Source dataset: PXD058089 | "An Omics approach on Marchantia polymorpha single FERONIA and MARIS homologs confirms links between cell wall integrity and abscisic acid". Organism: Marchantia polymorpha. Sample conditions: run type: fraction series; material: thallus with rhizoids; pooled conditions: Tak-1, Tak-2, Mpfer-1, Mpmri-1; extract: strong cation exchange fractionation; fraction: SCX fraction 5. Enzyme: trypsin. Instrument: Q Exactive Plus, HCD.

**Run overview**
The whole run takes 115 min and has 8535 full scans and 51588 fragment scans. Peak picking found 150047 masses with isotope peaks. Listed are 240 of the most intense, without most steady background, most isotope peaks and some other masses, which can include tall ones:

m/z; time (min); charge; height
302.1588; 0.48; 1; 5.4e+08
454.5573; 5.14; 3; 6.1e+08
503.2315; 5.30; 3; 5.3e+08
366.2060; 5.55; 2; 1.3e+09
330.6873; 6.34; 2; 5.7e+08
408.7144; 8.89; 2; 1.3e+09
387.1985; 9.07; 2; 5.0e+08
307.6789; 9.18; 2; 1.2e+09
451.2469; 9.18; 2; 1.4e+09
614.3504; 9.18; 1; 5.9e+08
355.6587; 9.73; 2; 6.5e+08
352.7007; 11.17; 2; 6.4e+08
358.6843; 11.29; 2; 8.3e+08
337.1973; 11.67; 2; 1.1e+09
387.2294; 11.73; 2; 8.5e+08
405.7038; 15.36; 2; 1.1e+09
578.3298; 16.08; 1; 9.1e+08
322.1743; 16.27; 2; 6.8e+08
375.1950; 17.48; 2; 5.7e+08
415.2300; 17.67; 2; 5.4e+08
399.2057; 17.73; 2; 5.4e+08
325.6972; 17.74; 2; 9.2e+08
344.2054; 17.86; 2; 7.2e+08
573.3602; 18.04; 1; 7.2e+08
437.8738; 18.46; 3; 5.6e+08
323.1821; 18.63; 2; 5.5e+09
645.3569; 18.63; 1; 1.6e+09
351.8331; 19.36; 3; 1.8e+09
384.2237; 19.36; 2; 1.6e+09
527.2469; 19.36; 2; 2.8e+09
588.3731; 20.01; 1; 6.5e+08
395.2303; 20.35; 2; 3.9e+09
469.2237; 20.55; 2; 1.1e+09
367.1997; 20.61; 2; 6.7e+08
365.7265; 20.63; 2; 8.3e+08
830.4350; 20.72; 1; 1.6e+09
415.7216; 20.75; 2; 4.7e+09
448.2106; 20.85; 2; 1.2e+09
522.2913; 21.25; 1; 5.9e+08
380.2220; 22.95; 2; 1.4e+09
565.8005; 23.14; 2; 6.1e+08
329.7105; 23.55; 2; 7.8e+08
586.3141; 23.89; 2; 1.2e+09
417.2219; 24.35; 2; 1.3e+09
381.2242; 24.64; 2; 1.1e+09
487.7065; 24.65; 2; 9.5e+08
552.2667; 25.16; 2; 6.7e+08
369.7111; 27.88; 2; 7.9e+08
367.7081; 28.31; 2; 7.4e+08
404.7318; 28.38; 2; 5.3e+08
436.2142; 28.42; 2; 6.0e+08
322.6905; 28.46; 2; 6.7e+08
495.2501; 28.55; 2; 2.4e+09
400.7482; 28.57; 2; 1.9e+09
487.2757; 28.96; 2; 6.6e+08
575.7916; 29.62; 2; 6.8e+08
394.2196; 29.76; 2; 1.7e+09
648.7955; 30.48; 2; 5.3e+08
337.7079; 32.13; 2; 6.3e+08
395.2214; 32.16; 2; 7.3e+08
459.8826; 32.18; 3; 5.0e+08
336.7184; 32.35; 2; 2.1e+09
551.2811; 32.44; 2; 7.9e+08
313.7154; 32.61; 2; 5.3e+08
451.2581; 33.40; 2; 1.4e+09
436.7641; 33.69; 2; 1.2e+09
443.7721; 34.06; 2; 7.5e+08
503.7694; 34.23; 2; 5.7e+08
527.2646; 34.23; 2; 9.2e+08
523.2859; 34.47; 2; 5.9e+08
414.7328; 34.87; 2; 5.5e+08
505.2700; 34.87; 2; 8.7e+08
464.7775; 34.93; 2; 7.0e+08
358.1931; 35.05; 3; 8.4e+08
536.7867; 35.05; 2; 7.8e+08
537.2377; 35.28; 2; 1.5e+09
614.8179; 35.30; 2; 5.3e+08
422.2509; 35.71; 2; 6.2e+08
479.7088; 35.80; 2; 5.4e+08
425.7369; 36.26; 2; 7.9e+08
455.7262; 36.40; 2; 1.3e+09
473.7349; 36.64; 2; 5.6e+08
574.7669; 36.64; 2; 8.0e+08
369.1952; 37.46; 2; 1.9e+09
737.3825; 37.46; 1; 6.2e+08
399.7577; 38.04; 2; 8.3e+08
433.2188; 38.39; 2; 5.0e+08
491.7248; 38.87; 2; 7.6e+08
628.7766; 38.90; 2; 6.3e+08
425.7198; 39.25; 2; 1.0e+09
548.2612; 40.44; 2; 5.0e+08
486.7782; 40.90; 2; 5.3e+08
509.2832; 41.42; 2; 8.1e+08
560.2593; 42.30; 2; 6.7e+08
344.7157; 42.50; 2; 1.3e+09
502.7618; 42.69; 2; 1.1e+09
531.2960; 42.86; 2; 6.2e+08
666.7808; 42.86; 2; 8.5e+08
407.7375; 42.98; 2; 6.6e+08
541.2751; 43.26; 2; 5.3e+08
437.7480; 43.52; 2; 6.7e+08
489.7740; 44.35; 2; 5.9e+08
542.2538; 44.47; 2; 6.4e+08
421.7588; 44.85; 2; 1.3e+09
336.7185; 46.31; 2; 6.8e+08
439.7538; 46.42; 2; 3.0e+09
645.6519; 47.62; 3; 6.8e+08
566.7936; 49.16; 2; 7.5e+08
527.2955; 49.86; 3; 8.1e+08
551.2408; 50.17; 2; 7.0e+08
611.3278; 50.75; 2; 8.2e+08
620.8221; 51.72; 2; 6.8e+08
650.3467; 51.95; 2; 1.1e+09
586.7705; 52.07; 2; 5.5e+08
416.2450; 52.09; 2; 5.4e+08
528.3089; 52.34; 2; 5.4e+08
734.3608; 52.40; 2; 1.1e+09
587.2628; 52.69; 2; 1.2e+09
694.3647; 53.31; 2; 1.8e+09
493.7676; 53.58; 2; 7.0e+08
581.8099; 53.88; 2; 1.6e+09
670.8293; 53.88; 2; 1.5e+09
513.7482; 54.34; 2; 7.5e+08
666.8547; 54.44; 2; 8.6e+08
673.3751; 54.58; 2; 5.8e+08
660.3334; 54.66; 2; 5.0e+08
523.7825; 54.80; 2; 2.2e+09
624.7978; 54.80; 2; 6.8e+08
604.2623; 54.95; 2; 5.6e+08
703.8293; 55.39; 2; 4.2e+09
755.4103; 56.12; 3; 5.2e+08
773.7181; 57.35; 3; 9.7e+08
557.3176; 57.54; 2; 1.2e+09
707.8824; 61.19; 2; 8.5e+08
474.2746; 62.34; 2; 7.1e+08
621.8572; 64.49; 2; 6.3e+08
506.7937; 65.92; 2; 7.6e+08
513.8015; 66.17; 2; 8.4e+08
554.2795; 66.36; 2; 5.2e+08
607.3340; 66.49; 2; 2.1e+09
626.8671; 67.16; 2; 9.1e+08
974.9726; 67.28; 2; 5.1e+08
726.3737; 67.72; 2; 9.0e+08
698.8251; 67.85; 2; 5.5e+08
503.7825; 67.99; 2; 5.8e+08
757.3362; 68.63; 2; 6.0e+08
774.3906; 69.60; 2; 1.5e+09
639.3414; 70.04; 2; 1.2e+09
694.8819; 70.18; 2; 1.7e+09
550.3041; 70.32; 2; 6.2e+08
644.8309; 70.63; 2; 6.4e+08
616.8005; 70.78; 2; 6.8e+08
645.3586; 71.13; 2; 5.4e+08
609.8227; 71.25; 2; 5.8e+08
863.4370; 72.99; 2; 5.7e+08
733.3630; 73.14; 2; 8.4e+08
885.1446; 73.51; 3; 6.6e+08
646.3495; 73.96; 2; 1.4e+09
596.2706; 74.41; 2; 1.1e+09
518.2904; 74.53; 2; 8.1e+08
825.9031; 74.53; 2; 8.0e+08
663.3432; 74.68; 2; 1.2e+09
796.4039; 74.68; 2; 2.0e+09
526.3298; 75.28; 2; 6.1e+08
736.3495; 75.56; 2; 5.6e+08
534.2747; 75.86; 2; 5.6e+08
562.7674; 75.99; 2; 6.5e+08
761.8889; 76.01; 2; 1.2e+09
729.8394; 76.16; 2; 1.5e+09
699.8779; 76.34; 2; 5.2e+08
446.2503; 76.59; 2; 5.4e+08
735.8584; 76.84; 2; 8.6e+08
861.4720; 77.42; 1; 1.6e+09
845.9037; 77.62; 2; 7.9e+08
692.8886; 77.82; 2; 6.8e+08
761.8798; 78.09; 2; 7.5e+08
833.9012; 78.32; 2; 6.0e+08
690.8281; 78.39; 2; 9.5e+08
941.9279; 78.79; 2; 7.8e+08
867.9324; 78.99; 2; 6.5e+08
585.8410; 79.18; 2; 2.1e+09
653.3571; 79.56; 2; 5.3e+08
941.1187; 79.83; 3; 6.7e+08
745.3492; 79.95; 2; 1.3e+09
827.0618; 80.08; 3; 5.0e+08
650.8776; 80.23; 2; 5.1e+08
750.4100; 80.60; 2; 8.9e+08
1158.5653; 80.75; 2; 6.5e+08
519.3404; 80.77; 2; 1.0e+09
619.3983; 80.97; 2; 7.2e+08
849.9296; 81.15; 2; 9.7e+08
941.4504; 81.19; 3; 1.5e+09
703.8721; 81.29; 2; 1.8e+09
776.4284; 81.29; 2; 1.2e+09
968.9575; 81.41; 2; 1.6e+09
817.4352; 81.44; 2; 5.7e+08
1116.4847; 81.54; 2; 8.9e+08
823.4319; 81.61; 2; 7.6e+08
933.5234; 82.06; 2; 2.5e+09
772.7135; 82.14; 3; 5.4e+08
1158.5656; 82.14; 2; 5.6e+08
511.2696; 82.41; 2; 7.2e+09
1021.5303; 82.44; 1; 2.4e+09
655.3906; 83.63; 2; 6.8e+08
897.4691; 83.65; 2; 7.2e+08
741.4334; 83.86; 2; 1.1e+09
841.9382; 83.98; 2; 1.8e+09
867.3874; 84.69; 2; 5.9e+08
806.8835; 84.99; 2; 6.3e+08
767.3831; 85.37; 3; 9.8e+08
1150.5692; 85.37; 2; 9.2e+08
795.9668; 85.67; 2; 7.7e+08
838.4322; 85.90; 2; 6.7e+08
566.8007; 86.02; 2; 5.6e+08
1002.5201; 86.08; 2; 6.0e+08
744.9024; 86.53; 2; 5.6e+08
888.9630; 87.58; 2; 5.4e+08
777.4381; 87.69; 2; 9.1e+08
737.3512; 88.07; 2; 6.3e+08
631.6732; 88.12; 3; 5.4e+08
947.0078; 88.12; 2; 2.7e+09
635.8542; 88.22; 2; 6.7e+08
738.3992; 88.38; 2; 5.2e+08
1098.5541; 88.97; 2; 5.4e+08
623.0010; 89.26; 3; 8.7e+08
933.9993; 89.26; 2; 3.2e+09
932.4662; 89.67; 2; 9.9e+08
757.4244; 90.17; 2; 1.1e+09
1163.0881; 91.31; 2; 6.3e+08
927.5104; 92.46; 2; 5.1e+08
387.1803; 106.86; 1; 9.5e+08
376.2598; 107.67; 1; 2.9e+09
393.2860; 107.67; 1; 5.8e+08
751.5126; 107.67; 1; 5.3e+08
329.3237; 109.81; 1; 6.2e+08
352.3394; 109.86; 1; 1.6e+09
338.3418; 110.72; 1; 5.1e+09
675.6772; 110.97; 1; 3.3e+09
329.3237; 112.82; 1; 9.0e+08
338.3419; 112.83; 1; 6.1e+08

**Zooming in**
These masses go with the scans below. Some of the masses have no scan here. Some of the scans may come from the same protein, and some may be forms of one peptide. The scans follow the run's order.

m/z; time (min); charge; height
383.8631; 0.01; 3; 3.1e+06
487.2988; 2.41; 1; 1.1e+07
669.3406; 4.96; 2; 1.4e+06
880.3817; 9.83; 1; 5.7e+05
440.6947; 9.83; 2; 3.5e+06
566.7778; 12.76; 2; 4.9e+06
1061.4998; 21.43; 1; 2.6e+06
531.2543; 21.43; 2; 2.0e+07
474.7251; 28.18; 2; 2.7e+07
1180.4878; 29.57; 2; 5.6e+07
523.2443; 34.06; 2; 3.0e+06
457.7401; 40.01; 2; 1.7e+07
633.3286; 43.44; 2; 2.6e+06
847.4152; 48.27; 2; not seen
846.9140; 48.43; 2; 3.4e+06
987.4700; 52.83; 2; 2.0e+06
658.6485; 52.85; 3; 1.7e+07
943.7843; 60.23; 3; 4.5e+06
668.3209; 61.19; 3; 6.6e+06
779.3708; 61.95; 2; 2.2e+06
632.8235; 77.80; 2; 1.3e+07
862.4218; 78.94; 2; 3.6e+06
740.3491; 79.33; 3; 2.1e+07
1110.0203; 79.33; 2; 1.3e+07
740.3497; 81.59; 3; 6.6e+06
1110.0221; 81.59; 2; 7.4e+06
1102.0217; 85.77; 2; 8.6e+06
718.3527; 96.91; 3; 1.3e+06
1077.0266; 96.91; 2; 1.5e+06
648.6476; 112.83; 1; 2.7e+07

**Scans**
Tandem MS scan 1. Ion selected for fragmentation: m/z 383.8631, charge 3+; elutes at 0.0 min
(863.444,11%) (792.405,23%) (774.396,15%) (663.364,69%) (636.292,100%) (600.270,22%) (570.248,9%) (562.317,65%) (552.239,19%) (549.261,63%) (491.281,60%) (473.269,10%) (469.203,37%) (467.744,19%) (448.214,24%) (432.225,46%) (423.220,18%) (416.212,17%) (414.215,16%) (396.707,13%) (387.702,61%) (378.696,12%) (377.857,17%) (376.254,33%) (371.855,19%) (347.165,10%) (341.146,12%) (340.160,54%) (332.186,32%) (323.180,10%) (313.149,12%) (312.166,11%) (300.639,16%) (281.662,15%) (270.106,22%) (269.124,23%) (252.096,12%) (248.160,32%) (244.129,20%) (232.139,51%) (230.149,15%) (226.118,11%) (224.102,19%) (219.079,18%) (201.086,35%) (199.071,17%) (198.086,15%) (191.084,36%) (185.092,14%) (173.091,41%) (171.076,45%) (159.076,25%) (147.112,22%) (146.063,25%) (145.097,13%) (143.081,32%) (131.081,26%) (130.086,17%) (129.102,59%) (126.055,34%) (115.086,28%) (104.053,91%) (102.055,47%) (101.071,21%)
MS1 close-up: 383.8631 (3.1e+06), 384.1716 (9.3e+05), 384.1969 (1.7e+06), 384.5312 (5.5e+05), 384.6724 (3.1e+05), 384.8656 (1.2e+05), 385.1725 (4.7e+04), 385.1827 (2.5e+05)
Proposed sequence: QSAAETADKTK - secure
Matched peaks: a1 at 101.071, Imm-E at 102.055, internal-AA-CO at 115.086, y1-H2O at 129.102, y1-NH3 at 130.086, internal-SA-CO at 131.081, internal-AA at 143.081, internal-TA-CO at 145.097, y1 at 147.112, internal-SA at 159.076, internal-TA at 173.091, b2-H2O at 198.086, b2-NH3 at 199.071, internal-AE at 201.086, y2-H2O at 230.149, internal-DK at 244.129, y2 at 248.160, b3-H2O at 269.124, b3-NH3 at 270.106, y5++ at 281.662, y9+++ at 312.166, y6-H2O++ at 323.180, y6++ at 332.186, b4-H2O at 340.160, b4-NH3 at 341.146, y3 at 376.254, precursor-H2O+++ at 377.857, y7-H2O++ at 387.702, y7++ at 396.707, internal-TADK at 416.212, y8-H2O++ at 423.220, y8++ at 432.225, y9++ at 467.744, b5-H2O at 469.203, y4-H2O at 473.269, y4 at 491.281, y5 at 562.317, b6-H2O at 570.248, y6 at 663.364, y7-H2O at 774.396, y7 at 792.405, y8 at 863.444
Likely co-fragmented peptide: MSTTDGR [z=2] - b2 at 219.079, y2 at 232.139, y3 at 347.165, y4 at 448.214, y5 at 549.261, y6 at 636.292

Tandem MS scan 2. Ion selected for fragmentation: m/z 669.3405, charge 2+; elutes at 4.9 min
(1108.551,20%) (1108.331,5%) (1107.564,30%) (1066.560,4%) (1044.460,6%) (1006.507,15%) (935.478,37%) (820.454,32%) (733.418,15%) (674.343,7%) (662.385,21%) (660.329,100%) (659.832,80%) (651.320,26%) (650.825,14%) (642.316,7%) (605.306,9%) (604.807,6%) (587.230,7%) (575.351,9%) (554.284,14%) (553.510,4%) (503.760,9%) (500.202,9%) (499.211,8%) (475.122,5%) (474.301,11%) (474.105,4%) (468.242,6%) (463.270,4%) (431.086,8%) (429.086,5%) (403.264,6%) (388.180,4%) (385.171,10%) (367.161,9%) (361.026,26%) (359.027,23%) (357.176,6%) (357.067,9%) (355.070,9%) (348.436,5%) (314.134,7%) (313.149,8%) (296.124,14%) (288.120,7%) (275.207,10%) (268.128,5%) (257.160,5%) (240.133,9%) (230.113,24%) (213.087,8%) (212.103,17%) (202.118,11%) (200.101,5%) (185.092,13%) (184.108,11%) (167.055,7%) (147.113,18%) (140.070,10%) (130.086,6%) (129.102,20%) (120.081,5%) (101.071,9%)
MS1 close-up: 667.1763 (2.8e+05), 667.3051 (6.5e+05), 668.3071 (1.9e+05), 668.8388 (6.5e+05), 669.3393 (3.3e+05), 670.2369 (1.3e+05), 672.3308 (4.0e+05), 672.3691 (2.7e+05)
Proposed sequence: QTTADSASTAQKK with an M+1 precursor - secure
Matched peaks: a1 at 101.071, y1-H2O at 129.102, y1-NH3 at 130.086, y1 at 147.113, internal-AQ at 200.101, a2 at 202.118, b2-H2O at 212.103, b2-NH3 at 213.087, b2 at 230.113, internal-QK at 257.160, y2 at 275.207, internal-TAD at 288.120, b3-H2O at 313.149, b3-NH3 at 314.134, b4-NH3 at 385.171, internal-STAQ at 388.180, y3 at 403.264, y9++ at 468.242, y4 at 474.301, b5-H2O at 499.211, b5-NH3 at 500.202, y10++ at 503.760, y11++ at 554.284, y5 at 575.351, b6-NH3 at 587.230, y12++ at 604.807, y12++ isotope at 605.306, precursor-H2O++ at 659.832, precursor-NH3++ at 660.329, y6 at 662.385, y7 at 733.418, y8 at 820.454, y9 at 935.478, y10 at 1006.507, b11-H2O at 1044.460, y11 at 1107.564

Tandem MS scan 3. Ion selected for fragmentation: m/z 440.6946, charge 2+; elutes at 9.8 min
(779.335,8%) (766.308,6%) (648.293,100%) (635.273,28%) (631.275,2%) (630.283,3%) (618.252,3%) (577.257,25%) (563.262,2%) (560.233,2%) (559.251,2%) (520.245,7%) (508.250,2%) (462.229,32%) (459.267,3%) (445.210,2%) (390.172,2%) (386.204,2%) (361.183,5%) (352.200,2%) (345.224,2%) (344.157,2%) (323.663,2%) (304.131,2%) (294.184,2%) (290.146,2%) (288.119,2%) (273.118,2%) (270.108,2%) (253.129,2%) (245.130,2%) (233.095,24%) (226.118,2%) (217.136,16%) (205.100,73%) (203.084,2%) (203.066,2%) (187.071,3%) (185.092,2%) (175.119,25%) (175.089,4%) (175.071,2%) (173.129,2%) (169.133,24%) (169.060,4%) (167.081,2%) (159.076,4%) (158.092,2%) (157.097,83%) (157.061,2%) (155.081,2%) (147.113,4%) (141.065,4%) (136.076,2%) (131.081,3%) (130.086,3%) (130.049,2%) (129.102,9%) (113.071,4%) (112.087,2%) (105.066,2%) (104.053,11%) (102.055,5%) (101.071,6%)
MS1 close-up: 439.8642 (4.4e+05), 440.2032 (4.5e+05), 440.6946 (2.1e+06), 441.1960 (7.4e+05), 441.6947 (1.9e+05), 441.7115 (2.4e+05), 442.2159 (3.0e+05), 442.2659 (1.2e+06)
Proposed sequence: TMADTADR - secure
Matched peaks: Imm-M at 104.053, Imm-R-NH3 at 112.087, y1-NH3 at 158.092, internal-AD-CO at 159.076, internal-MA-CO at 175.089, y1 at 175.119, internal-AD at 187.071, internal-MA at 203.084, a2 at 205.100, b2 at 233.095, internal-ADT-H2O at 270.108, y2-NH3 at 273.118, internal-ADT at 288.119, y2 at 290.146, b3 at 304.131, y3-NH3 at 344.157, y3 at 361.183, y7++ at 390.172, y4 at 462.229, y5-H2O at 559.251, y5-NH3 at 560.233, y5 at 577.257, y6-H2O at 630.283, y6 at 648.293, y7 at 779.335

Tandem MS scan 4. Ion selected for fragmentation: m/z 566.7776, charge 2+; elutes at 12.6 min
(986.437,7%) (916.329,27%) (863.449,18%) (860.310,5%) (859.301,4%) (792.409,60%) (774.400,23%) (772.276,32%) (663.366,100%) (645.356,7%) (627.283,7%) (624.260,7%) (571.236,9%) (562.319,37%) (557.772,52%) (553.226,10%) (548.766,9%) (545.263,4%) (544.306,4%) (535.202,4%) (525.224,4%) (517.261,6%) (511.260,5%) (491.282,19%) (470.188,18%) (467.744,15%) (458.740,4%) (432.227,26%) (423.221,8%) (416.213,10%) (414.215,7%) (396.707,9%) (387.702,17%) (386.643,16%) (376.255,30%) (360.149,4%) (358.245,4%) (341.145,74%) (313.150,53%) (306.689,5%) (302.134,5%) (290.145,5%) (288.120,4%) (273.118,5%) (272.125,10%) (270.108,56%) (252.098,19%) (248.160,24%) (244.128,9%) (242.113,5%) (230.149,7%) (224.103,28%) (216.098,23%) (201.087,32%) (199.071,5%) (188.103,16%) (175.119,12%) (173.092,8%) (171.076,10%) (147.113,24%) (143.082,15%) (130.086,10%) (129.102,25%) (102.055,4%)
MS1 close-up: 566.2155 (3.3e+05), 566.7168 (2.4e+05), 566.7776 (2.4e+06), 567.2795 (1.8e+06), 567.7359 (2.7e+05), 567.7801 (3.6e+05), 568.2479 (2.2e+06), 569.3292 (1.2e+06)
Relative to scan 1, the neutral mass is about 17.03 Da lighter. Recurring here: scan 1's y4, y5, y6, y7, y7++, y8, y8++ and y9++.
Proposed sequence: (pyro)-QSAAETADKTK - secure
Matched peaks: Imm-E at 102.055, y1-H2O at 129.102, y1-NH3 at 130.086, internal-AA at 143.082, y1 at 147.113, a2 at 171.076, internal-TA at 173.092, b2 at 199.071, internal-AE at 201.087, y2-H2O at 230.149, a3 at 242.113, internal-DK at 244.128, y2 at 248.160, b3-H2O at 252.098, b3 at 270.108, internal-AAE at 272.125, internal-TAD at 288.120, internal-AET at 302.134, a4 at 313.150, b4 at 341.145, y3-H2O at 358.245, y3 at 376.255, y7-H2O++ at 387.702, y7++ at 396.707, internal-TADK at 416.213, y8-H2O++ at 423.221, y8++ at 432.227, y9-H2O++ at 458.740, y9++ at 467.744, b5 at 470.188, y4 at 491.282, y10++ at 511.260, y5-H2O at 544.306, b6-H2O at 553.226, precursor-H2O++ at 557.772, y5 at 562.319, b6 at 571.236, b7-H2O at 624.260, y6-H2O at 645.356, y6 at 663.366, y7-H2O at 774.400, y7 at 792.409, y8 at 863.449, b10 at 986.437

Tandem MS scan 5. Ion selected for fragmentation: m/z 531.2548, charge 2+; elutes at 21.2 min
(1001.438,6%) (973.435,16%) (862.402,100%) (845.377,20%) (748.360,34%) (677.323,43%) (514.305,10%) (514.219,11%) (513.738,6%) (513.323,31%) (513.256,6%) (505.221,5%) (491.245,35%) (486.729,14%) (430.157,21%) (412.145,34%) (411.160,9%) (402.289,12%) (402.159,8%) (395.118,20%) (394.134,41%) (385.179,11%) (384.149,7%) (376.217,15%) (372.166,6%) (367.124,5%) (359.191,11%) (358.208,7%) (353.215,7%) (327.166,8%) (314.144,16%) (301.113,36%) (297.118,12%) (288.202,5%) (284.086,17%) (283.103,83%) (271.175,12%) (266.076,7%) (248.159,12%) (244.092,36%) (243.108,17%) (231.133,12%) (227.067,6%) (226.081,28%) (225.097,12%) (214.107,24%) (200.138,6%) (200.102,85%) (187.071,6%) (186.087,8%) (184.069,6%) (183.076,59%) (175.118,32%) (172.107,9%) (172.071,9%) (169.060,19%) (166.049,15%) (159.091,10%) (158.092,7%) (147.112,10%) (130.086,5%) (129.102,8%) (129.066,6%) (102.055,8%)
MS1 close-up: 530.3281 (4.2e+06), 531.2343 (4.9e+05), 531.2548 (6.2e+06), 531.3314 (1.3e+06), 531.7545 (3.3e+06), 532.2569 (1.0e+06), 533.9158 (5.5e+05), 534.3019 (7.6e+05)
Proposed sequence: AQNAWDQTK - secure
Matched peaks: y1-H2O at 129.102, y1-NH3 at 130.086, y1 at 147.112, internal-NA-CO at 158.092, Imm-W at 159.091, a2 at 172.107, b2-NH3 at 183.076, internal-NA at 186.087, b2 at 200.102, y2-NH3 at 231.133, internal-QN at 243.108, internal-DQ at 244.092, y2 at 248.159, b3-NH3 at 297.118, b3 at 314.144, y3-H2O at 358.208, y3-NH3 at 359.191, internal-NAW at 372.166, y3 at 376.217, b4 at 385.179, y8-H2O++ at 486.729, y4 at 491.245, y5 at 677.323, y6 at 748.360, y7-NH3 at 845.377, y7 at 862.402, y8-NH3 at 973.435

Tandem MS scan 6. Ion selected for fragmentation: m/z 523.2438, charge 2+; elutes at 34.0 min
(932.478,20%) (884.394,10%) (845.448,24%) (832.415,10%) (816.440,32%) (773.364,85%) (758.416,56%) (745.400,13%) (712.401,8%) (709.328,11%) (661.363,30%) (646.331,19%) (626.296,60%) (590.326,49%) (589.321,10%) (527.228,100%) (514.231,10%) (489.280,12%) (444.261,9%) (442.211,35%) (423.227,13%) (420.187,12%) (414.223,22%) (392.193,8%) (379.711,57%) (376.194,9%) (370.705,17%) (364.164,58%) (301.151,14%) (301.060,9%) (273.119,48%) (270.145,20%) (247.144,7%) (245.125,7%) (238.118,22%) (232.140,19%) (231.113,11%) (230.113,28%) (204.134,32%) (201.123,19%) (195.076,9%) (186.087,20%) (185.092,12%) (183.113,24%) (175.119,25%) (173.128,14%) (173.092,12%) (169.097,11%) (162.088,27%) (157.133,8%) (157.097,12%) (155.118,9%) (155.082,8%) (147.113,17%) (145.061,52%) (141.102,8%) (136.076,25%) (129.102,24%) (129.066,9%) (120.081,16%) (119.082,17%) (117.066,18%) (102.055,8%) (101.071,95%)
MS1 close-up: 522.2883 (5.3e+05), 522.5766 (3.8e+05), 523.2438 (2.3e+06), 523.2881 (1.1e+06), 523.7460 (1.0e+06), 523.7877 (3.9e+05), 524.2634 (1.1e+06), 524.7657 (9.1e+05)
Proposed sequence: SGQFVYC(cam)GK - secure
Matched peaks: Imm-Q at 101.071, a2 at 117.066, Imm-F at 120.081, y1-H2O at 129.102, Imm-Y at 136.076, b2 at 145.061, y1 at 147.113, y2 at 204.134, a3 at 245.125, b3 at 273.119, y3 at 364.164, a4 at 392.193, b4 at 420.187, precursor-H2O++ at 514.231, y4 at 527.228, y5 at 626.296, y6 at 773.364, y7-NH3 at 884.394

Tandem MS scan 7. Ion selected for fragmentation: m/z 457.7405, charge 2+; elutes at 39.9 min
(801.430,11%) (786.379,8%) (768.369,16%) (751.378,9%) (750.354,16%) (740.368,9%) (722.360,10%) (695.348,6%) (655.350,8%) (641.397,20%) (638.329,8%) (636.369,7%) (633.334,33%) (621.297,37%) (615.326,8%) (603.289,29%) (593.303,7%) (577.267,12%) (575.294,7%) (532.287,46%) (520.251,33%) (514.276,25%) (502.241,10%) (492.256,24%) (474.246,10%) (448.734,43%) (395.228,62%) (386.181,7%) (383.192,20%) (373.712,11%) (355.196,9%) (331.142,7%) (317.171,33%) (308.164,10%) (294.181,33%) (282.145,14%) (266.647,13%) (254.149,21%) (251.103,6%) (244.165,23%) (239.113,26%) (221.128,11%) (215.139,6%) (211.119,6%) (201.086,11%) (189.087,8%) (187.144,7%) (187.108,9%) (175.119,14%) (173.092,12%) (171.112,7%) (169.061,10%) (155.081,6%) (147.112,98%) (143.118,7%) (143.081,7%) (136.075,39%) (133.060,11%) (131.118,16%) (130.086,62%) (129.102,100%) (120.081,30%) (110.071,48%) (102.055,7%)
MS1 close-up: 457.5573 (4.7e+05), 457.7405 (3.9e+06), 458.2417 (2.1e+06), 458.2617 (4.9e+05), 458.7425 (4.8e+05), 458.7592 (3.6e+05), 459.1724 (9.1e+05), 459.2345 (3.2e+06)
Proposed sequence: (pyro)-QGLTHTFK - secure
Matched peaks: Imm-H at 110.071, Imm-F at 120.081, y1-H2O at 129.102, y1-NH3 at 130.086, internal-GL-CO at 143.118, y1 at 147.112, b2 at 169.061, internal-GL at 171.112, internal-LT-CO at 187.144, internal-TH-CO at 211.119, internal-LT at 215.139, internal-TH at 239.113, a3 at 254.149, y4++ at 266.647, b3 at 282.145, y2 at 294.181, y5-H2O++ at 308.164, y5++ at 317.171, a4 at 355.196, y6++ at 373.712, b4 at 383.192, internal-HTF at 386.181, y3 at 395.228, precursor-H2O++ at 448.734, a5 at 492.256, b5-H2O at 502.241, y4-H2O at 514.276, b5 at 520.251, y4 at 532.287, a6 at 593.303, b6-H2O at 603.289, y5-H2O at 615.326, b6 at 621.297, y5 at 633.334, a7 at 740.368, b7-H2O at 750.354, b7 at 768.369

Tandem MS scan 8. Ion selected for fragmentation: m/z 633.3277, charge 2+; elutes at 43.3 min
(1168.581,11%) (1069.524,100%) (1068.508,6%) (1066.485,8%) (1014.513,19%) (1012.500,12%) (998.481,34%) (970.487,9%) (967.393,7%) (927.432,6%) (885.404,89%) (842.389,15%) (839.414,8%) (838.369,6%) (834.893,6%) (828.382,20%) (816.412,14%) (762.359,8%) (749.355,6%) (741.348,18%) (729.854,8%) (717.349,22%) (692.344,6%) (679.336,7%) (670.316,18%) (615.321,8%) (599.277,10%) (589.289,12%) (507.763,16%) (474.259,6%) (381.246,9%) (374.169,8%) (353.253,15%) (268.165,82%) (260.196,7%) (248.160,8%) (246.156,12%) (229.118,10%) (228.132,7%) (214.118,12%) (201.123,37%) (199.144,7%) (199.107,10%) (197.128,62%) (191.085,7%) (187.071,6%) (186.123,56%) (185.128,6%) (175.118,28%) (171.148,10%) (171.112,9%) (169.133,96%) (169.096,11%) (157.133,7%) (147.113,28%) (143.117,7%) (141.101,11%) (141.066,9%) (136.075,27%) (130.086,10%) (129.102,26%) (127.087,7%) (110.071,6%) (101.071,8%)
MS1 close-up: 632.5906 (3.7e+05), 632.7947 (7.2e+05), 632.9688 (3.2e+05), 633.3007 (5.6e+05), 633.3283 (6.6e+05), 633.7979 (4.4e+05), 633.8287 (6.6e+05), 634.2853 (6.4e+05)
Proposed sequence: PVALGSAASSSYR - secure
Matched peaks: Imm-Y at 136.075, internal-VA-CO at 143.117, internal-AL-CO at 157.133, a2 at 169.133, internal-VA at 171.112, y1 at 175.118, internal-AL at 185.128, b2 at 197.128, b3 at 268.165, a4 at 353.253, b4 at 381.246, y5 at 599.277, y6 at 670.316, y7 at 741.348, y8 at 828.382, y9 at 885.404, y10 at 998.481, y11 at 1069.524, y12 at 1168.581

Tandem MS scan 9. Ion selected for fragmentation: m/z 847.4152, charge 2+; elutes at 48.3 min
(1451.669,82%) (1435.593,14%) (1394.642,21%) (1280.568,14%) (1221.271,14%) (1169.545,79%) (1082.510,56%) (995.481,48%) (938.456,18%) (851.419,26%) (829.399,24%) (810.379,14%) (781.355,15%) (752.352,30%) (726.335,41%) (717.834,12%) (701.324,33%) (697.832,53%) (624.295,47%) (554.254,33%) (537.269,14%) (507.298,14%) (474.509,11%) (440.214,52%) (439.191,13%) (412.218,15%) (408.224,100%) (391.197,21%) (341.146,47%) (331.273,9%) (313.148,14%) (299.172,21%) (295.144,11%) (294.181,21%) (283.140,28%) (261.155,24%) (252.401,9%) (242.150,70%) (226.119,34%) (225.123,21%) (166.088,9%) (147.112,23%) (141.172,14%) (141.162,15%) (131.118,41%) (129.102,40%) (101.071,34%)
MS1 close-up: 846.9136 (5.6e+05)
Proposed sequence: LQGPQSSGSVQSEFNK with an M+1 precursor - secure
Matched peaks: Imm-Q at 101.071, y1-H2O at 129.102, y1 at 147.112, b2-NH3 at 225.123, internal-PQ at 226.119, b2 at 242.150, y2 at 261.155, internal-QGP at 283.140, b3 at 299.172, internal-PQS at 313.148, y3-NH3 at 391.197, y3 at 408.224, y4 at 537.269, y5 at 624.295, y13++ at 697.832, y14-NH3++ at 717.834, y14++ at 726.335, y6 at 752.352, y15-H2O++ at 781.355, y7 at 851.419, y8 at 938.456, y9 at 995.481, y10 at 1082.510, y11 at 1169.545, y12-NH3 at 1280.568, y13 at 1394.642, y14 at 1451.669

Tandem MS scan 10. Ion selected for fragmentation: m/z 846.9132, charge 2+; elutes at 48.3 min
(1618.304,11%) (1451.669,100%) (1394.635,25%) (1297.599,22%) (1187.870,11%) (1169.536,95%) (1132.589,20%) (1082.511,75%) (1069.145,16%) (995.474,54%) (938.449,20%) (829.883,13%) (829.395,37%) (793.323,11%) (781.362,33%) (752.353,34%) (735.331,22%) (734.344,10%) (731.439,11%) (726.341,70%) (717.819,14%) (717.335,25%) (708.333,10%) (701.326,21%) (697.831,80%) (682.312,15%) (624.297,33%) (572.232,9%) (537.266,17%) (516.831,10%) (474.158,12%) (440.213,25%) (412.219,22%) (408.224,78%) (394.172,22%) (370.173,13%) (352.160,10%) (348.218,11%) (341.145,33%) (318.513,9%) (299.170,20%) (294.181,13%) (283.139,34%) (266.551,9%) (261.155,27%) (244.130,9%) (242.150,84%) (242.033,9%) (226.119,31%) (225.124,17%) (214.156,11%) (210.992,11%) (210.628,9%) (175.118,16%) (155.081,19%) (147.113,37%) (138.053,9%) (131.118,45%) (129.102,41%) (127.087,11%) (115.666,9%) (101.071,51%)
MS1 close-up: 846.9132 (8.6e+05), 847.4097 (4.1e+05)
Proposed sequence: LQGPQSSGSVQSEFNK - secure
Matched peaks: Imm-Q at 101.071, internal-GP-CO at 127.087, y1-H2O at 129.102, y1 at 147.113, internal-GP at 155.081, a2 at 214.156, b2-NH3 at 225.124, internal-PQ at 226.119, b2 at 242.150, y2-NH3 at 244.130, y2 at 261.155, internal-QGP at 283.139, b3 at 299.170, internal-GPQS at 370.173, y3 at 408.224, y4 at 537.266, y5 at 624.297, y13++ at 697.831, y14-H2O++ at 717.335, y14-NH3++ at 717.819, y14++ at 726.341, y6-H2O at 734.344, y6-NH3 at 735.331, y6 at 752.353, y15-H2O++ at 781.362, y8 at 938.449, y9 at 995.474, y10 at 1082.511, y11 at 1169.536, y12 at 1297.599, y13 at 1394.635, y14 at 1451.669

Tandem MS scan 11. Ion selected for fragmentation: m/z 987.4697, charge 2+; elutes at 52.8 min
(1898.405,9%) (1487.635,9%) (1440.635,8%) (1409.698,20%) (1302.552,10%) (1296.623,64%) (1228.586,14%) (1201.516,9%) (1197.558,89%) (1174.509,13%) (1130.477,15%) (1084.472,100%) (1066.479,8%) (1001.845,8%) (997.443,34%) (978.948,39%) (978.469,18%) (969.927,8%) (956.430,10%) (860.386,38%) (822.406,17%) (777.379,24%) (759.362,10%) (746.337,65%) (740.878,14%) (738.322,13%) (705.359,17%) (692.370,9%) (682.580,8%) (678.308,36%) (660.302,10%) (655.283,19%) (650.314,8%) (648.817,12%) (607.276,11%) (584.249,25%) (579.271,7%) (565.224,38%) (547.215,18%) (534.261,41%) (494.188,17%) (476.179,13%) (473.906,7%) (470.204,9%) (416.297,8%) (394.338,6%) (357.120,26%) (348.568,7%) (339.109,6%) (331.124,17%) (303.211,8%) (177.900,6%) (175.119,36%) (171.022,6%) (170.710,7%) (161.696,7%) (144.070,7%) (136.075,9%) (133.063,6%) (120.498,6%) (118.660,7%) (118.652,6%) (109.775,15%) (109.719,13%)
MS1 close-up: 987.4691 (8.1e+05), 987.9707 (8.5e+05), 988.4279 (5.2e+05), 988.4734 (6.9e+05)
Proposed sequence: ASGDYAIVISHNPDNGTSR - secure
Matched peaks: Imm-Y at 136.075, y1 at 175.119, b4 at 331.124, b5-H2O at 476.179, b5 at 494.188, y5 at 534.261, b6-H2O at 547.215, b6 at 565.224, y12++ at 648.817, a7 at 650.314, b7-H2O at 660.302, b7 at 678.308, y13++ at 705.359, y14++ at 740.878, y7 at 746.337, b8-H2O at 759.362, b8 at 777.379, y15++ at 822.406, y8 at 860.386, precursor-H2O++ at 978.469, precursor-NH3++ at 978.948, y9 at 997.443, y10 at 1084.472, y11 at 1197.558, b12 at 1228.586, y12 at 1296.623, y13 at 1409.698

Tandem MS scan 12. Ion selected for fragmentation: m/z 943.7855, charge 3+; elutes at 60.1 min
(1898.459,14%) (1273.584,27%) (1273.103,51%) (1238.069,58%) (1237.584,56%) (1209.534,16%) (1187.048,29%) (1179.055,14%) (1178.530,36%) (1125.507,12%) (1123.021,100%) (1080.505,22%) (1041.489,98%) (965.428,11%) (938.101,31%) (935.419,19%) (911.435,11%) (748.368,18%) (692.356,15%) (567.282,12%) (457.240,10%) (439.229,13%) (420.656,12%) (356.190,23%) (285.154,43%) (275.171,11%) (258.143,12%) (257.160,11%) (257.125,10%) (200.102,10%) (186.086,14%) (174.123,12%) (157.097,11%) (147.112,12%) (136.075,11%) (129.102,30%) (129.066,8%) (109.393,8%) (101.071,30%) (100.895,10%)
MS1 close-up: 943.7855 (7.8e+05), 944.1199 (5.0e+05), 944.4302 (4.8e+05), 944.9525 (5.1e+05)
Proposed sequence: VGQATQYGADTLESAKETTADSASTAQK - probable
Matched peaks: Imm-Q at 101.071, internal-GA at 129.066, a2 at 129.102, Imm-Y at 136.075, y1 at 147.112, b2 at 157.097, internal-GQ at 186.086, internal-QA at 200.102, internal-GQA at 257.125, a3 at 257.160, y2-NH3 at 258.143, y2 at 275.171, b3 at 285.154, b4 at 356.190, b5-H2O at 439.229, b5 at 457.240, b6-H2O at 567.282, y7 at 692.356, b7 at 748.368, y18-NH3++ at 911.435, precursor-NH3+++ at 938.101, y21++ at 1041.489, y11 at 1080.505, y22++ at 1123.021, y23-NH3++ at 1178.530, y23++ at 1187.048, y24++ at 1237.584, y25++ at 1273.103

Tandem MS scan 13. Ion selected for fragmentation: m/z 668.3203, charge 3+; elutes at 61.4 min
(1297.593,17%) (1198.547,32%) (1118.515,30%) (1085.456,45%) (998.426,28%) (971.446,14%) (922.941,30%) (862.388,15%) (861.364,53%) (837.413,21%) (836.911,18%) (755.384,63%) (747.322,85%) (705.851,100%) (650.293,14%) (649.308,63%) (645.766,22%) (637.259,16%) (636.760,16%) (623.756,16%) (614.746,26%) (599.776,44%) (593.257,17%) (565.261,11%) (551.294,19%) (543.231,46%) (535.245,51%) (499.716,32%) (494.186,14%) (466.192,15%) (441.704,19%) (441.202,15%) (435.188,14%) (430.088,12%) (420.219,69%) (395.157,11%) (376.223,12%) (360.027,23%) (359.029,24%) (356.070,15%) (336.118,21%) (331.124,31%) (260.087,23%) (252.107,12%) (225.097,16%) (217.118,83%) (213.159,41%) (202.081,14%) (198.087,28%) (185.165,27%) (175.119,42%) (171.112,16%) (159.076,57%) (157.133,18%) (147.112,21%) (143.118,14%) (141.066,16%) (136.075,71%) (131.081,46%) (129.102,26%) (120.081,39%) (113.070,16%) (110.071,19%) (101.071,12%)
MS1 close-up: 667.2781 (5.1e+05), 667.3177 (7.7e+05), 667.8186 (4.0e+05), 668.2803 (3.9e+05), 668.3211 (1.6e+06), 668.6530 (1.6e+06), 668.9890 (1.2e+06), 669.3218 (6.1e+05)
Proposed sequence: ASGDYVIVISHNPDN(deam)GTSR - secure
Matched peaks: Imm-H at 110.071, a2 at 131.081, Imm-Y at 136.075, b2-H2O at 141.066, b2 at 159.076, y1 at 175.119, internal-VI-CO at 185.165, b3-H2O at 198.087, internal-VI at 213.159, internal-SH at 225.097, internal-HN at 252.107, internal-SGD at 260.087, b4 at 331.124, internal-GDY at 336.118, internal-YVI at 376.223, y4 at 420.219, internal-GDYV at 435.188, a5 at 466.192, b5 at 494.186, y9++ at 499.716, y5 at 535.245, y10++ at 543.231, a6 at 565.261, b6 at 593.257, y11++ at 599.776, y12++ at 649.308, y13++ at 705.851, y7 at 747.322, y14++ at 755.384, y15++ at 836.911, y15++ isotope at 837.413, y8 at 861.364, b17-H2O++ at 862.388, y17++ at 922.941, y9 at 998.426, y10 at 1085.456, y11 at 1198.547

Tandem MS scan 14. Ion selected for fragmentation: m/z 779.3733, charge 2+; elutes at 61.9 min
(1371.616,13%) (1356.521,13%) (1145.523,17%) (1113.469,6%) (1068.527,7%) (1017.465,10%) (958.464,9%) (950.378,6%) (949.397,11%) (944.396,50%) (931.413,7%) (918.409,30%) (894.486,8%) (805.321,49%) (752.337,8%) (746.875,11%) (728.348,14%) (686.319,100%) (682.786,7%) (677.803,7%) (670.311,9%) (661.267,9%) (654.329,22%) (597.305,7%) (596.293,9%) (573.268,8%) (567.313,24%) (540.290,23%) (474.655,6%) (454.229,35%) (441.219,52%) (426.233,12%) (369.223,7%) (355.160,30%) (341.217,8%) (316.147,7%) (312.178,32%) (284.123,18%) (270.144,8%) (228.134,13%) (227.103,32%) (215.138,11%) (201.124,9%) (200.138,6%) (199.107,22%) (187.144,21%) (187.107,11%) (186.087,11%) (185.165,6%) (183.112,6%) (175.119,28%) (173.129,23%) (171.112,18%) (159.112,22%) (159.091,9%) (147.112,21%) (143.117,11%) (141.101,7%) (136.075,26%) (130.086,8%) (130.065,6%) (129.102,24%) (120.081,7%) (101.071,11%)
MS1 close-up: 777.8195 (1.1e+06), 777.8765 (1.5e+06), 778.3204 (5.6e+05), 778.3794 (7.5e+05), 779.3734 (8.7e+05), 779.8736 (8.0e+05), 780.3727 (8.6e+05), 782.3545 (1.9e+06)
Proposed sequence: SVPEGAVIC(triox)NVEHR - probable
Matched peaks: a2 at 159.112, y1 at 175.119, b2 at 187.107, internal-GAV at 228.134, internal-PEG at 284.123, y2 at 312.178, internal-GAVI at 341.217, internal-PEGA at 355.160, y3 at 441.219, internal-PEGAV at 454.229, y4 at 540.290, internal-PEGAVI at 567.313, y10++ at 573.268, y5 at 654.329, y12-NH3++ at 677.803, y12++ at 686.319, y6 at 805.321, y7 at 918.409, y8 at 1017.465, y10 at 1145.523, y12 at 1371.616

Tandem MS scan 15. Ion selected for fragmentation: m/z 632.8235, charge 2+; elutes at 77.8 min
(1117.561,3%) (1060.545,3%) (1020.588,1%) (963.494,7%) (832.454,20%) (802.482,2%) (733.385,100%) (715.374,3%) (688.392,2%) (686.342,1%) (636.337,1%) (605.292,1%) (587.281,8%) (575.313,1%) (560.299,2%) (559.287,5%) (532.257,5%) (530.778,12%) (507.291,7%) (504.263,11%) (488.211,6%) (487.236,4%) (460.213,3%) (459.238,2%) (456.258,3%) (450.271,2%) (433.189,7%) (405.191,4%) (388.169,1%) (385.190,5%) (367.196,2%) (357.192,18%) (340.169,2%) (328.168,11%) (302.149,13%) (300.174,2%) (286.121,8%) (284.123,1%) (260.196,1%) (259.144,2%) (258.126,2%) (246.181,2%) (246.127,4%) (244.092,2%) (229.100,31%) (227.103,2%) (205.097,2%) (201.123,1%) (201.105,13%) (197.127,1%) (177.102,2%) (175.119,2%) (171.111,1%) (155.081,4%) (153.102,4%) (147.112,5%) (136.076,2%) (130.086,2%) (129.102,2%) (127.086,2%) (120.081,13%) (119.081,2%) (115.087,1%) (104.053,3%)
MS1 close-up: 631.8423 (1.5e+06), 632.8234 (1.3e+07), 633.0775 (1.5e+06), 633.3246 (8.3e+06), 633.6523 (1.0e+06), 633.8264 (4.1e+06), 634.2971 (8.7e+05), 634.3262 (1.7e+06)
Proposed sequence: FGPMVPEGGFVK - secure
Matched peaks: Imm-M at 104.053, Imm-F at 120.081, internal-GP-CO at 127.086, y1-H2O at 129.102, y1-NH3 at 130.086, y1 at 147.112, internal-GP at 155.081, a2 at 177.102, internal-VP at 197.127, internal-PM-CO at 201.105, b2 at 205.097, internal-PE at 227.103, internal-PM at 229.100, internal-EGG at 244.092, y2 at 246.181, internal-PEG at 284.123, internal-GPM at 286.121, b3 at 302.149, internal-PMV at 328.168, y7++ at 367.196, internal-GPMV at 385.190, b4 at 433.189, y4 at 450.271, internal-PEGGF at 488.211, a5 at 504.263, y5 at 507.291, y10++ at 530.778, b5 at 532.257, y11++ at 559.287, internal-PEGGFV at 587.281, y6 at 636.337, y7-H2O at 715.374, y7 at 733.385, y8 at 832.454, y9 at 963.494, y10 at 1060.545, y11 at 1117.561

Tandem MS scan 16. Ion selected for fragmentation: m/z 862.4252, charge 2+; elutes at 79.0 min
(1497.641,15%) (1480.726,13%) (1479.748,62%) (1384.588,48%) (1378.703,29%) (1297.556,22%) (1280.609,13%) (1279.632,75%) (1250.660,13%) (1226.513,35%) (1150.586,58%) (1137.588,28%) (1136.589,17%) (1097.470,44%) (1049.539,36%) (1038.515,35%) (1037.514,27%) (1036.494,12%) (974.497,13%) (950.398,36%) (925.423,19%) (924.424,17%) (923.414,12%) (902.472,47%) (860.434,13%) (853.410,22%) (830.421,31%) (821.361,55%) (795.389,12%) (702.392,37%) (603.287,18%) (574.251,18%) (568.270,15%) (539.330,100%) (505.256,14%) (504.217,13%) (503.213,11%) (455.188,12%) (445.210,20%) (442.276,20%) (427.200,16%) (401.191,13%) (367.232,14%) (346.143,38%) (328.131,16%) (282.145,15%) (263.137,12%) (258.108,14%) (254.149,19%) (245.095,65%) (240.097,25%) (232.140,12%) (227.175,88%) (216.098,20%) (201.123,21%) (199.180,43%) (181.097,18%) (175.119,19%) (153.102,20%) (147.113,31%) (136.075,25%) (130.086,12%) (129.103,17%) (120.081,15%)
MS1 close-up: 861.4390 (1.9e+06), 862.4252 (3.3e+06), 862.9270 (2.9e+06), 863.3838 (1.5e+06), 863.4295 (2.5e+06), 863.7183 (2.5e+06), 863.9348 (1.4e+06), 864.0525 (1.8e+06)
Proposed sequence: LLISAEFEGGSDESAAK - secure
Matched peaks: Imm-F at 120.081, y1-H2O at 129.103, y1-NH3 at 130.086, y1 at 147.113, a2 at 199.180, y2-NH3 at 201.123, b2 at 227.175, y5 at 505.256, y9 at 821.361, precursor-H2O++ at 853.410, y10 at 950.398, y11 at 1097.470, y12 at 1226.513, y13 at 1297.556, y14 at 1384.588, y15 at 1497.641
Likely co-fragmented peptide: PM(ox)TVETFAEYPPLGR [z=2] - y1 at 175.119, y2 at 232.140, b2 at 245.095, b3 at 346.143, y4 at 442.276, b4 at 445.210, y5 at 539.330, b5 at 574.251, y6 at 702.392, y8 at 902.472, y9 at 1049.539, y10 at 1150.586, y11 at 1279.632, y12 at 1378.703, y13 at 1479.748

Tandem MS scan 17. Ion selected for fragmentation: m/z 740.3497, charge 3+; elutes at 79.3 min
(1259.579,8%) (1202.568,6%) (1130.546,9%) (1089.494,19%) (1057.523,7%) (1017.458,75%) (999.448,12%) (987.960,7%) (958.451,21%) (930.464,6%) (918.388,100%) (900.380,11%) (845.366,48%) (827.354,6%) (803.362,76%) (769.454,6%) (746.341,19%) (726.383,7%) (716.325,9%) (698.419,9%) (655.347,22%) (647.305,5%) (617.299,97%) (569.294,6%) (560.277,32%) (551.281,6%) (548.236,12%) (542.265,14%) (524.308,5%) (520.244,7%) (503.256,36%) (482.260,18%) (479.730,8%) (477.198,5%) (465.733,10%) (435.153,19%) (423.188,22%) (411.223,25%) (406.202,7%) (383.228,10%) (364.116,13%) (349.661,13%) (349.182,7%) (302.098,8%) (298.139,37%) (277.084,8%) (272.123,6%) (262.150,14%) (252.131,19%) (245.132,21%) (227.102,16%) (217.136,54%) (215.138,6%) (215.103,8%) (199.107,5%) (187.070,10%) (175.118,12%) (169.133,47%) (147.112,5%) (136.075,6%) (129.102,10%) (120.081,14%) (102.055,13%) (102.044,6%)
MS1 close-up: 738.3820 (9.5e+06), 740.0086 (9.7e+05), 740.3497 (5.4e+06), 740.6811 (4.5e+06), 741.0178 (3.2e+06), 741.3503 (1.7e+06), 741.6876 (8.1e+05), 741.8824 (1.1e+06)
Proposed sequence: LMPEAIASM(ox)EIVDGEGGPGSSR - secure
Matched peaks: Imm-E at 102.055, y1 at 175.118, internal-GE at 187.070, internal-PE-CO at 199.107, internal-VD at 215.103, a2 at 217.136, internal-PE at 227.102, b2 at 245.132, y5++ at 252.131, y2 at 262.150, internal-VDG at 272.123, internal-M(ox)E at 277.084, internal-PEA at 298.139, internal-DGE at 302.098, y3 at 349.182, internal-SM(ox)E at 364.116, y4 at 406.202, internal-PEAI at 411.223, internal-ASM(ox)E at 435.153, internal-SM(ox)EI at 477.198, internal-PEAIA at 482.260, y5 at 503.256, b5 at 542.265, y6 at 560.277, internal-PEAIAS at 569.294, y7 at 617.299, b6 at 655.347, b7 at 726.383, y8 at 746.341, y9 at 803.362, y10-H2O at 900.380, y10 at 918.388, y20++ at 987.960, y11-H2O at 999.448, y11 at 1017.458, b10 at 1089.494, y12 at 1130.546, b11 at 1202.568, y13 at 1259.579

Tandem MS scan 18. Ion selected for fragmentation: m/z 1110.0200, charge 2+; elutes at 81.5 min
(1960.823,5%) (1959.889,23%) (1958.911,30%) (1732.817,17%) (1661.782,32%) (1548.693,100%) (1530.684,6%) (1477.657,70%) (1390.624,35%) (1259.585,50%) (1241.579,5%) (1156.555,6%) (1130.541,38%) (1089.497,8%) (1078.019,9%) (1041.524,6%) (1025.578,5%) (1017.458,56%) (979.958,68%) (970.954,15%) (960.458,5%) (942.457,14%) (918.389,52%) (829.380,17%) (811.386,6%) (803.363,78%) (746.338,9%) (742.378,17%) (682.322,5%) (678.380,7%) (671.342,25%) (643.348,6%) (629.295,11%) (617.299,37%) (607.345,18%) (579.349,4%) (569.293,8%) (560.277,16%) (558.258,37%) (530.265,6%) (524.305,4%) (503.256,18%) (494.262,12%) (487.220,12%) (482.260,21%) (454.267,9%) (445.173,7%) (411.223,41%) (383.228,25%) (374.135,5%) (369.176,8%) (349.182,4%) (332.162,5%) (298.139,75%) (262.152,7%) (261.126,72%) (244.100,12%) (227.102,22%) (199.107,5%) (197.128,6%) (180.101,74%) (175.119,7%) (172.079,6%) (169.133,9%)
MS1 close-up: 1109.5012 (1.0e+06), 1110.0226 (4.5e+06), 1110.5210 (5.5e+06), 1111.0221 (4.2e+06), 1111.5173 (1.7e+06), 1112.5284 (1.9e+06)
The same neutral mass as scan 17, in a different charge state, but 2 min later. A modification may sit on another residue here, which would move the fragments between the two sites. The peaks in common include scan 17's y6, y7, y8, y9, y10, y11, y12 and y13.
Proposed sequence: LM(ox)PEAIASMEIVDGEGGPGSSR - secure
Matched peaks: y1 at 175.119, b2-CH4SO at 197.128, internal-PE-CO at 199.107, internal-PE at 227.102, b2 at 261.126, y2 at 262.152, internal-PEA at 298.139, y3 at 349.182, internal-M(ox)PE at 374.135, internal-PEAI at 411.223, internal-M(ox)PEA at 445.173, internal-PEAIA at 482.260, b4 at 487.220, b5-CH4SO at 494.262, y5 at 503.256, a5 at 530.265, b5 at 558.258, y6 at 560.277, internal-PEAIAS at 569.293, b6-CH4SO at 607.345, y7 at 617.299, a6 at 643.348, b6 at 671.342, b7-CH4SO at 678.380, b7 at 742.378, y8 at 746.338, y9 at 803.363, y10 at 918.389, b9 at 960.458, y20-H2O++ at 970.954, y20++ at 979.958, y11 at 1017.458, precursor-CH4SO++ at 1078.019, b10 at 1089.497, y12 at 1130.541, y13-H2O at 1241.579, y13 at 1259.585, y14 at 1390.624, y15 at 1477.657, y16-H2O at 1530.684, y16 at 1548.693, y17 at 1661.782, y18 at 1732.817, y20 at 1958.911

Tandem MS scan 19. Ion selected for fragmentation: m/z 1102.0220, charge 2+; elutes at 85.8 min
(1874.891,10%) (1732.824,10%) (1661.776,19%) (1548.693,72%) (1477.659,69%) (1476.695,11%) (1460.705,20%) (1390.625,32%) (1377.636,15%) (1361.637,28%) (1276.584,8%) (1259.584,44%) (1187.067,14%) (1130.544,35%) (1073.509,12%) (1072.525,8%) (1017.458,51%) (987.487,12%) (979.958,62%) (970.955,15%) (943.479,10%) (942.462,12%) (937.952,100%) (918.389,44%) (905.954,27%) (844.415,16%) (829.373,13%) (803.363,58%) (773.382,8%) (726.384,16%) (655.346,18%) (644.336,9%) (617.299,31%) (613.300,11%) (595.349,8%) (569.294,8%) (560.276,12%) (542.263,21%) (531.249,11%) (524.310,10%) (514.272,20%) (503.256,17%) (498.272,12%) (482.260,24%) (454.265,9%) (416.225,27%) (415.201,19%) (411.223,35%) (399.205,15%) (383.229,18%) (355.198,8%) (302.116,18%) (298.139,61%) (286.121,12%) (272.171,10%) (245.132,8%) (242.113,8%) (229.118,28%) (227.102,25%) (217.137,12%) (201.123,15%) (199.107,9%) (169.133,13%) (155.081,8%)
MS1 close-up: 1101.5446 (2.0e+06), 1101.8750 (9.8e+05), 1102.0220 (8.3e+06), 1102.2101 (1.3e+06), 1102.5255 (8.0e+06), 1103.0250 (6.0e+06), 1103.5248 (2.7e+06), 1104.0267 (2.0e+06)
Compared with scan 18, the neutral mass is about 16.00 Da lighter. Recurring here: that scan's y12, y13, y14, y15, y16, y17, y18 and y20++. Moved by the same mass: scan 18's b2 to 245.132, b5 to 542.263, b6 to 655.346, b7 to 726.384.
Proposed sequence: LMPEAIASMEIVDGEGGPGSSR - secure
Matched peaks: internal-GP at 155.081, internal-PE-CO at 199.107, a2 at 217.137, internal-PE at 227.102, internal-PGS at 242.113, b2 at 245.132, internal-PEA at 298.139, internal-PEAI at 411.223, y5 at 503.256, a5 at 514.272, b5 at 542.263, y6 at 560.276, internal-PEAIAS at 569.294, y7 at 617.299, b6 at 655.346, b7 at 726.384, y9 at 803.363, y10 at 918.389, y20-H2O++ at 970.955, y20++ at 979.958, y11 at 1017.458, y12 at 1130.544, y13 at 1259.584, y14 at 1390.625, y15 at 1477.659, y16 at 1548.693, y17 at 1661.776, y18 at 1732.824
Likely co-fragmented peptide: EVVPGMIVTGM(ox)EVAEIDGSPR [z=2] - b2 at 229.118, y2 at 272.171, y4 at 416.225, b5 at 482.260, y5 at 531.249, b6 at 613.300, y6 at 644.336, y7 at 773.382, y8 at 844.415, y9 at 943.479, y10 at 1072.525, y12 at 1276.584, y13 at 1377.636, y14 at 1476.695, y18 at 1874.891

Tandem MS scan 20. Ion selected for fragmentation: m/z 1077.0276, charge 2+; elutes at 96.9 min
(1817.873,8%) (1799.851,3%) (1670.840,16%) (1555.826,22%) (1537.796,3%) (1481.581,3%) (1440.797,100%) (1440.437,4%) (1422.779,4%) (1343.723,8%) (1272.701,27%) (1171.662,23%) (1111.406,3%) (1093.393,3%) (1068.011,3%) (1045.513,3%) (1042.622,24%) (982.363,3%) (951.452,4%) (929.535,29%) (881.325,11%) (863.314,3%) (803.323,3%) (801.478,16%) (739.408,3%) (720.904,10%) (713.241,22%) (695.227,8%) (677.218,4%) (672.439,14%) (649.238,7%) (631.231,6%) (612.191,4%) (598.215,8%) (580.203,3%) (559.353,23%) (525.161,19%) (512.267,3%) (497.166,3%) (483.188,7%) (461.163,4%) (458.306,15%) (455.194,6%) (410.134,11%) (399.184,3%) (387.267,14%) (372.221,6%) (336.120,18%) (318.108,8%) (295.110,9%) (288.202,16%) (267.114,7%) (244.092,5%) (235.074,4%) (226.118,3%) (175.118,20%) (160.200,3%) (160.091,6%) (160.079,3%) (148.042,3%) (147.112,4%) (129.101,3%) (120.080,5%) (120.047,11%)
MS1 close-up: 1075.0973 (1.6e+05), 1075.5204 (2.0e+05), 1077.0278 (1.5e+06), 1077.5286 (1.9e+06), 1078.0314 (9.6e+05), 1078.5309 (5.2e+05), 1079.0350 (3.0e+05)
Proposed sequence: TSM(ox)FDDPATEIQELTAVIR - secure
Matched peaks: Imm-F at 120.080, y1 at 175.118, internal-SM(ox) at 235.074, internal-M(ox)F-CO at 267.114, y2 at 288.202, internal-M(ox)F at 295.110, b3-H2O at 318.108, b3 at 336.120, y3 at 387.267, internal-PATE at 399.184, internal-M(ox)FD at 410.134, a4 at 455.194, y4 at 458.306, b4 at 483.188, internal-SM(ox)FD at 497.166, internal-PATEI at 512.267, internal-M(ox)FDD at 525.161, y5 at 559.353, b5-H2O at 580.203, b5 at 598.215, b6-CH4SO at 649.238, y6 at 672.439, b6-H2O at 695.227, b6 at 713.241, y13++ at 720.904, y7 at 801.478, b8-H2O at 863.314, b8 at 881.325, y8 at 929.535, y9 at 1042.622, precursor-H2O++ at 1068.011, y10 at 1171.662, y11 at 1272.701, y13-H2O at 1422.779, y13 at 1440.797, y14 at 1555.826, y15 at 1670.840

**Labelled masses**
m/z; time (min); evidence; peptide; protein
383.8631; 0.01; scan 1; QSAAETADKTK; Uncharacterized protein (A0A176WDA2)
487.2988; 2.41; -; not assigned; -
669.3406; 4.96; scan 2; QTTADSASTAQKK with an M+1 precursor; Uncharacterized protein (A0A176WDA2)
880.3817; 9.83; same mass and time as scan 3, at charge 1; TMADTADR; Uncharacterized protein (A0A176WDA2)
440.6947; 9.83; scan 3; TMADTADR; Uncharacterized protein (A0A176WDA2)
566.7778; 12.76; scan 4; (pyro)-QSAAETADKTK; Uncharacterized protein (A0A176WDA2)
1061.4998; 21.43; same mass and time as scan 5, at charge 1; AQNAWDQTK; Uncharacterized protein (A0A176WDA2)
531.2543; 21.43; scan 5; AQNAWDQTK; Uncharacterized protein (A0A176WDA2)
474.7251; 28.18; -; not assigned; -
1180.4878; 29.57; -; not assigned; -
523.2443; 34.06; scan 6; SGQFVYC(cam)GK; Ribosomal protein L2 C-terminal domain-containing protein (A0A176WA27)
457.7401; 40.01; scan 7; (pyro)-QGLTHTFK; Bet v I/Major latex protein domain-containing protein (A0A176VUB5)
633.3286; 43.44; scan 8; PVALGSAASSSYR; t-SNARE coiled-coil homology domain-containing protein (A0A176VPD5)
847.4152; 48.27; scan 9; LQGPQSSGSVQSEFNK with an M+1 precursor; t-SNARE coiled-coil homology domain-containing protein (A0A176VPD5)
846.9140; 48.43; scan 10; LQGPQSSGSVQSEFNK; t-SNARE coiled-coil homology domain-containing protein (A0A176VPD5)
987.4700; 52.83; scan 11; ASGDYAIVISHNPDNGTSR; Ribosomal protein L2 C-terminal domain-containing protein (A0A176WA27)
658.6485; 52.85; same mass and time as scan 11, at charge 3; ASGDYAIVISHNPDNGTSR; Ribosomal protein L2 C-terminal domain-containing protein (A0A176WA27)
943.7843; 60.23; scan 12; VGQATQYGADTLESAKETTADSASTAQK; a variant or close relative of Uncharacterized protein (A0A176WDA2)
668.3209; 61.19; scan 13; ASGDYVIVISHNPDN(deam)GTSR; a variant or close relative of Ribosomal protein L2 C-terminal domain-containing protein (A0A176WA27)
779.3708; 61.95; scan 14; SVPEGAVIC(triox)NVEHR; Ribosomal protein L2 C-terminal domain-containing protein (A0A176WA27)
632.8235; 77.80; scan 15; FGPMVPEGGFVK; Bet v I/Major latex protein domain-containing protein (A0A176VUB5)
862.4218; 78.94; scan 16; LLISAEFEGGSDESAAK; Bet v I/Major latex protein domain-containing protein (A0A176VUB5)
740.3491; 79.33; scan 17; LMPEAIASM(ox)EIVDGEGGPGSSR; Bet v I/Major latex protein domain-containing protein (A0A176VUB5)
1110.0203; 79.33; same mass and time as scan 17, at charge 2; LMPEAIASM(ox)EIVDGEGGPGSSR; Bet v I/Major latex protein domain-containing protein (A0A176VUB5)
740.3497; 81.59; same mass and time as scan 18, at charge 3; LM(ox)PEAIASMEIVDGEGGPGSSR; Bet v I/Major latex protein domain-containing protein (A0A176VUB5)
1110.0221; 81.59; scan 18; LM(ox)PEAIASMEIVDGEGGPGSSR; Bet v I/Major latex protein domain-containing protein (A0A176VUB5)
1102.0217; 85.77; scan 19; LMPEAIASMEIVDGEGGPGSSR; Bet v I/Major latex protein domain-containing protein (A0A176VUB5)
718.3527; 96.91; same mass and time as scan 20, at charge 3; TSM(ox)FDDPATEIQELTAVIR; t-SNARE coiled-coil homology domain-containing protein (A0A176VPD5)
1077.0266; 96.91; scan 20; TSM(ox)FDDPATEIQELTAVIR; t-SNARE coiled-coil homology domain-containing protein (A0A176VPD5)
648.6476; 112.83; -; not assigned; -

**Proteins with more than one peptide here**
- Scans 1, 2, 3, 4, 5 and 12: 5 peptides of Uncharacterized protein (AXG93_1502s1510, A0A176WDA2) or of its close relatives.
- Scans 6, 11, 13 and 14: 4 peptides of Ribosomal protein L2 C-terminal domain-containing protein (AXG93_3114s1150, A0A176WA27) or of its close relatives.
- Scans 7, 15, 16, 17, 18 and 19: 4 peptides of Bet v I/Major latex protein domain-containing protein (AXG93_4776s1190, A0A176VUB5). These scans cover residues 31-52, 56-67, 114-130 and 137-144 of its 154 residues.
- Scans 8, 9, 10 and 20: 3 peptides of t-SNARE coiled-coil homology domain-containing protein (AXG93_2117s1000, A0A176VPD5). These scans cover residues 233-245, 286-301 and 327-345 of its 676 residues.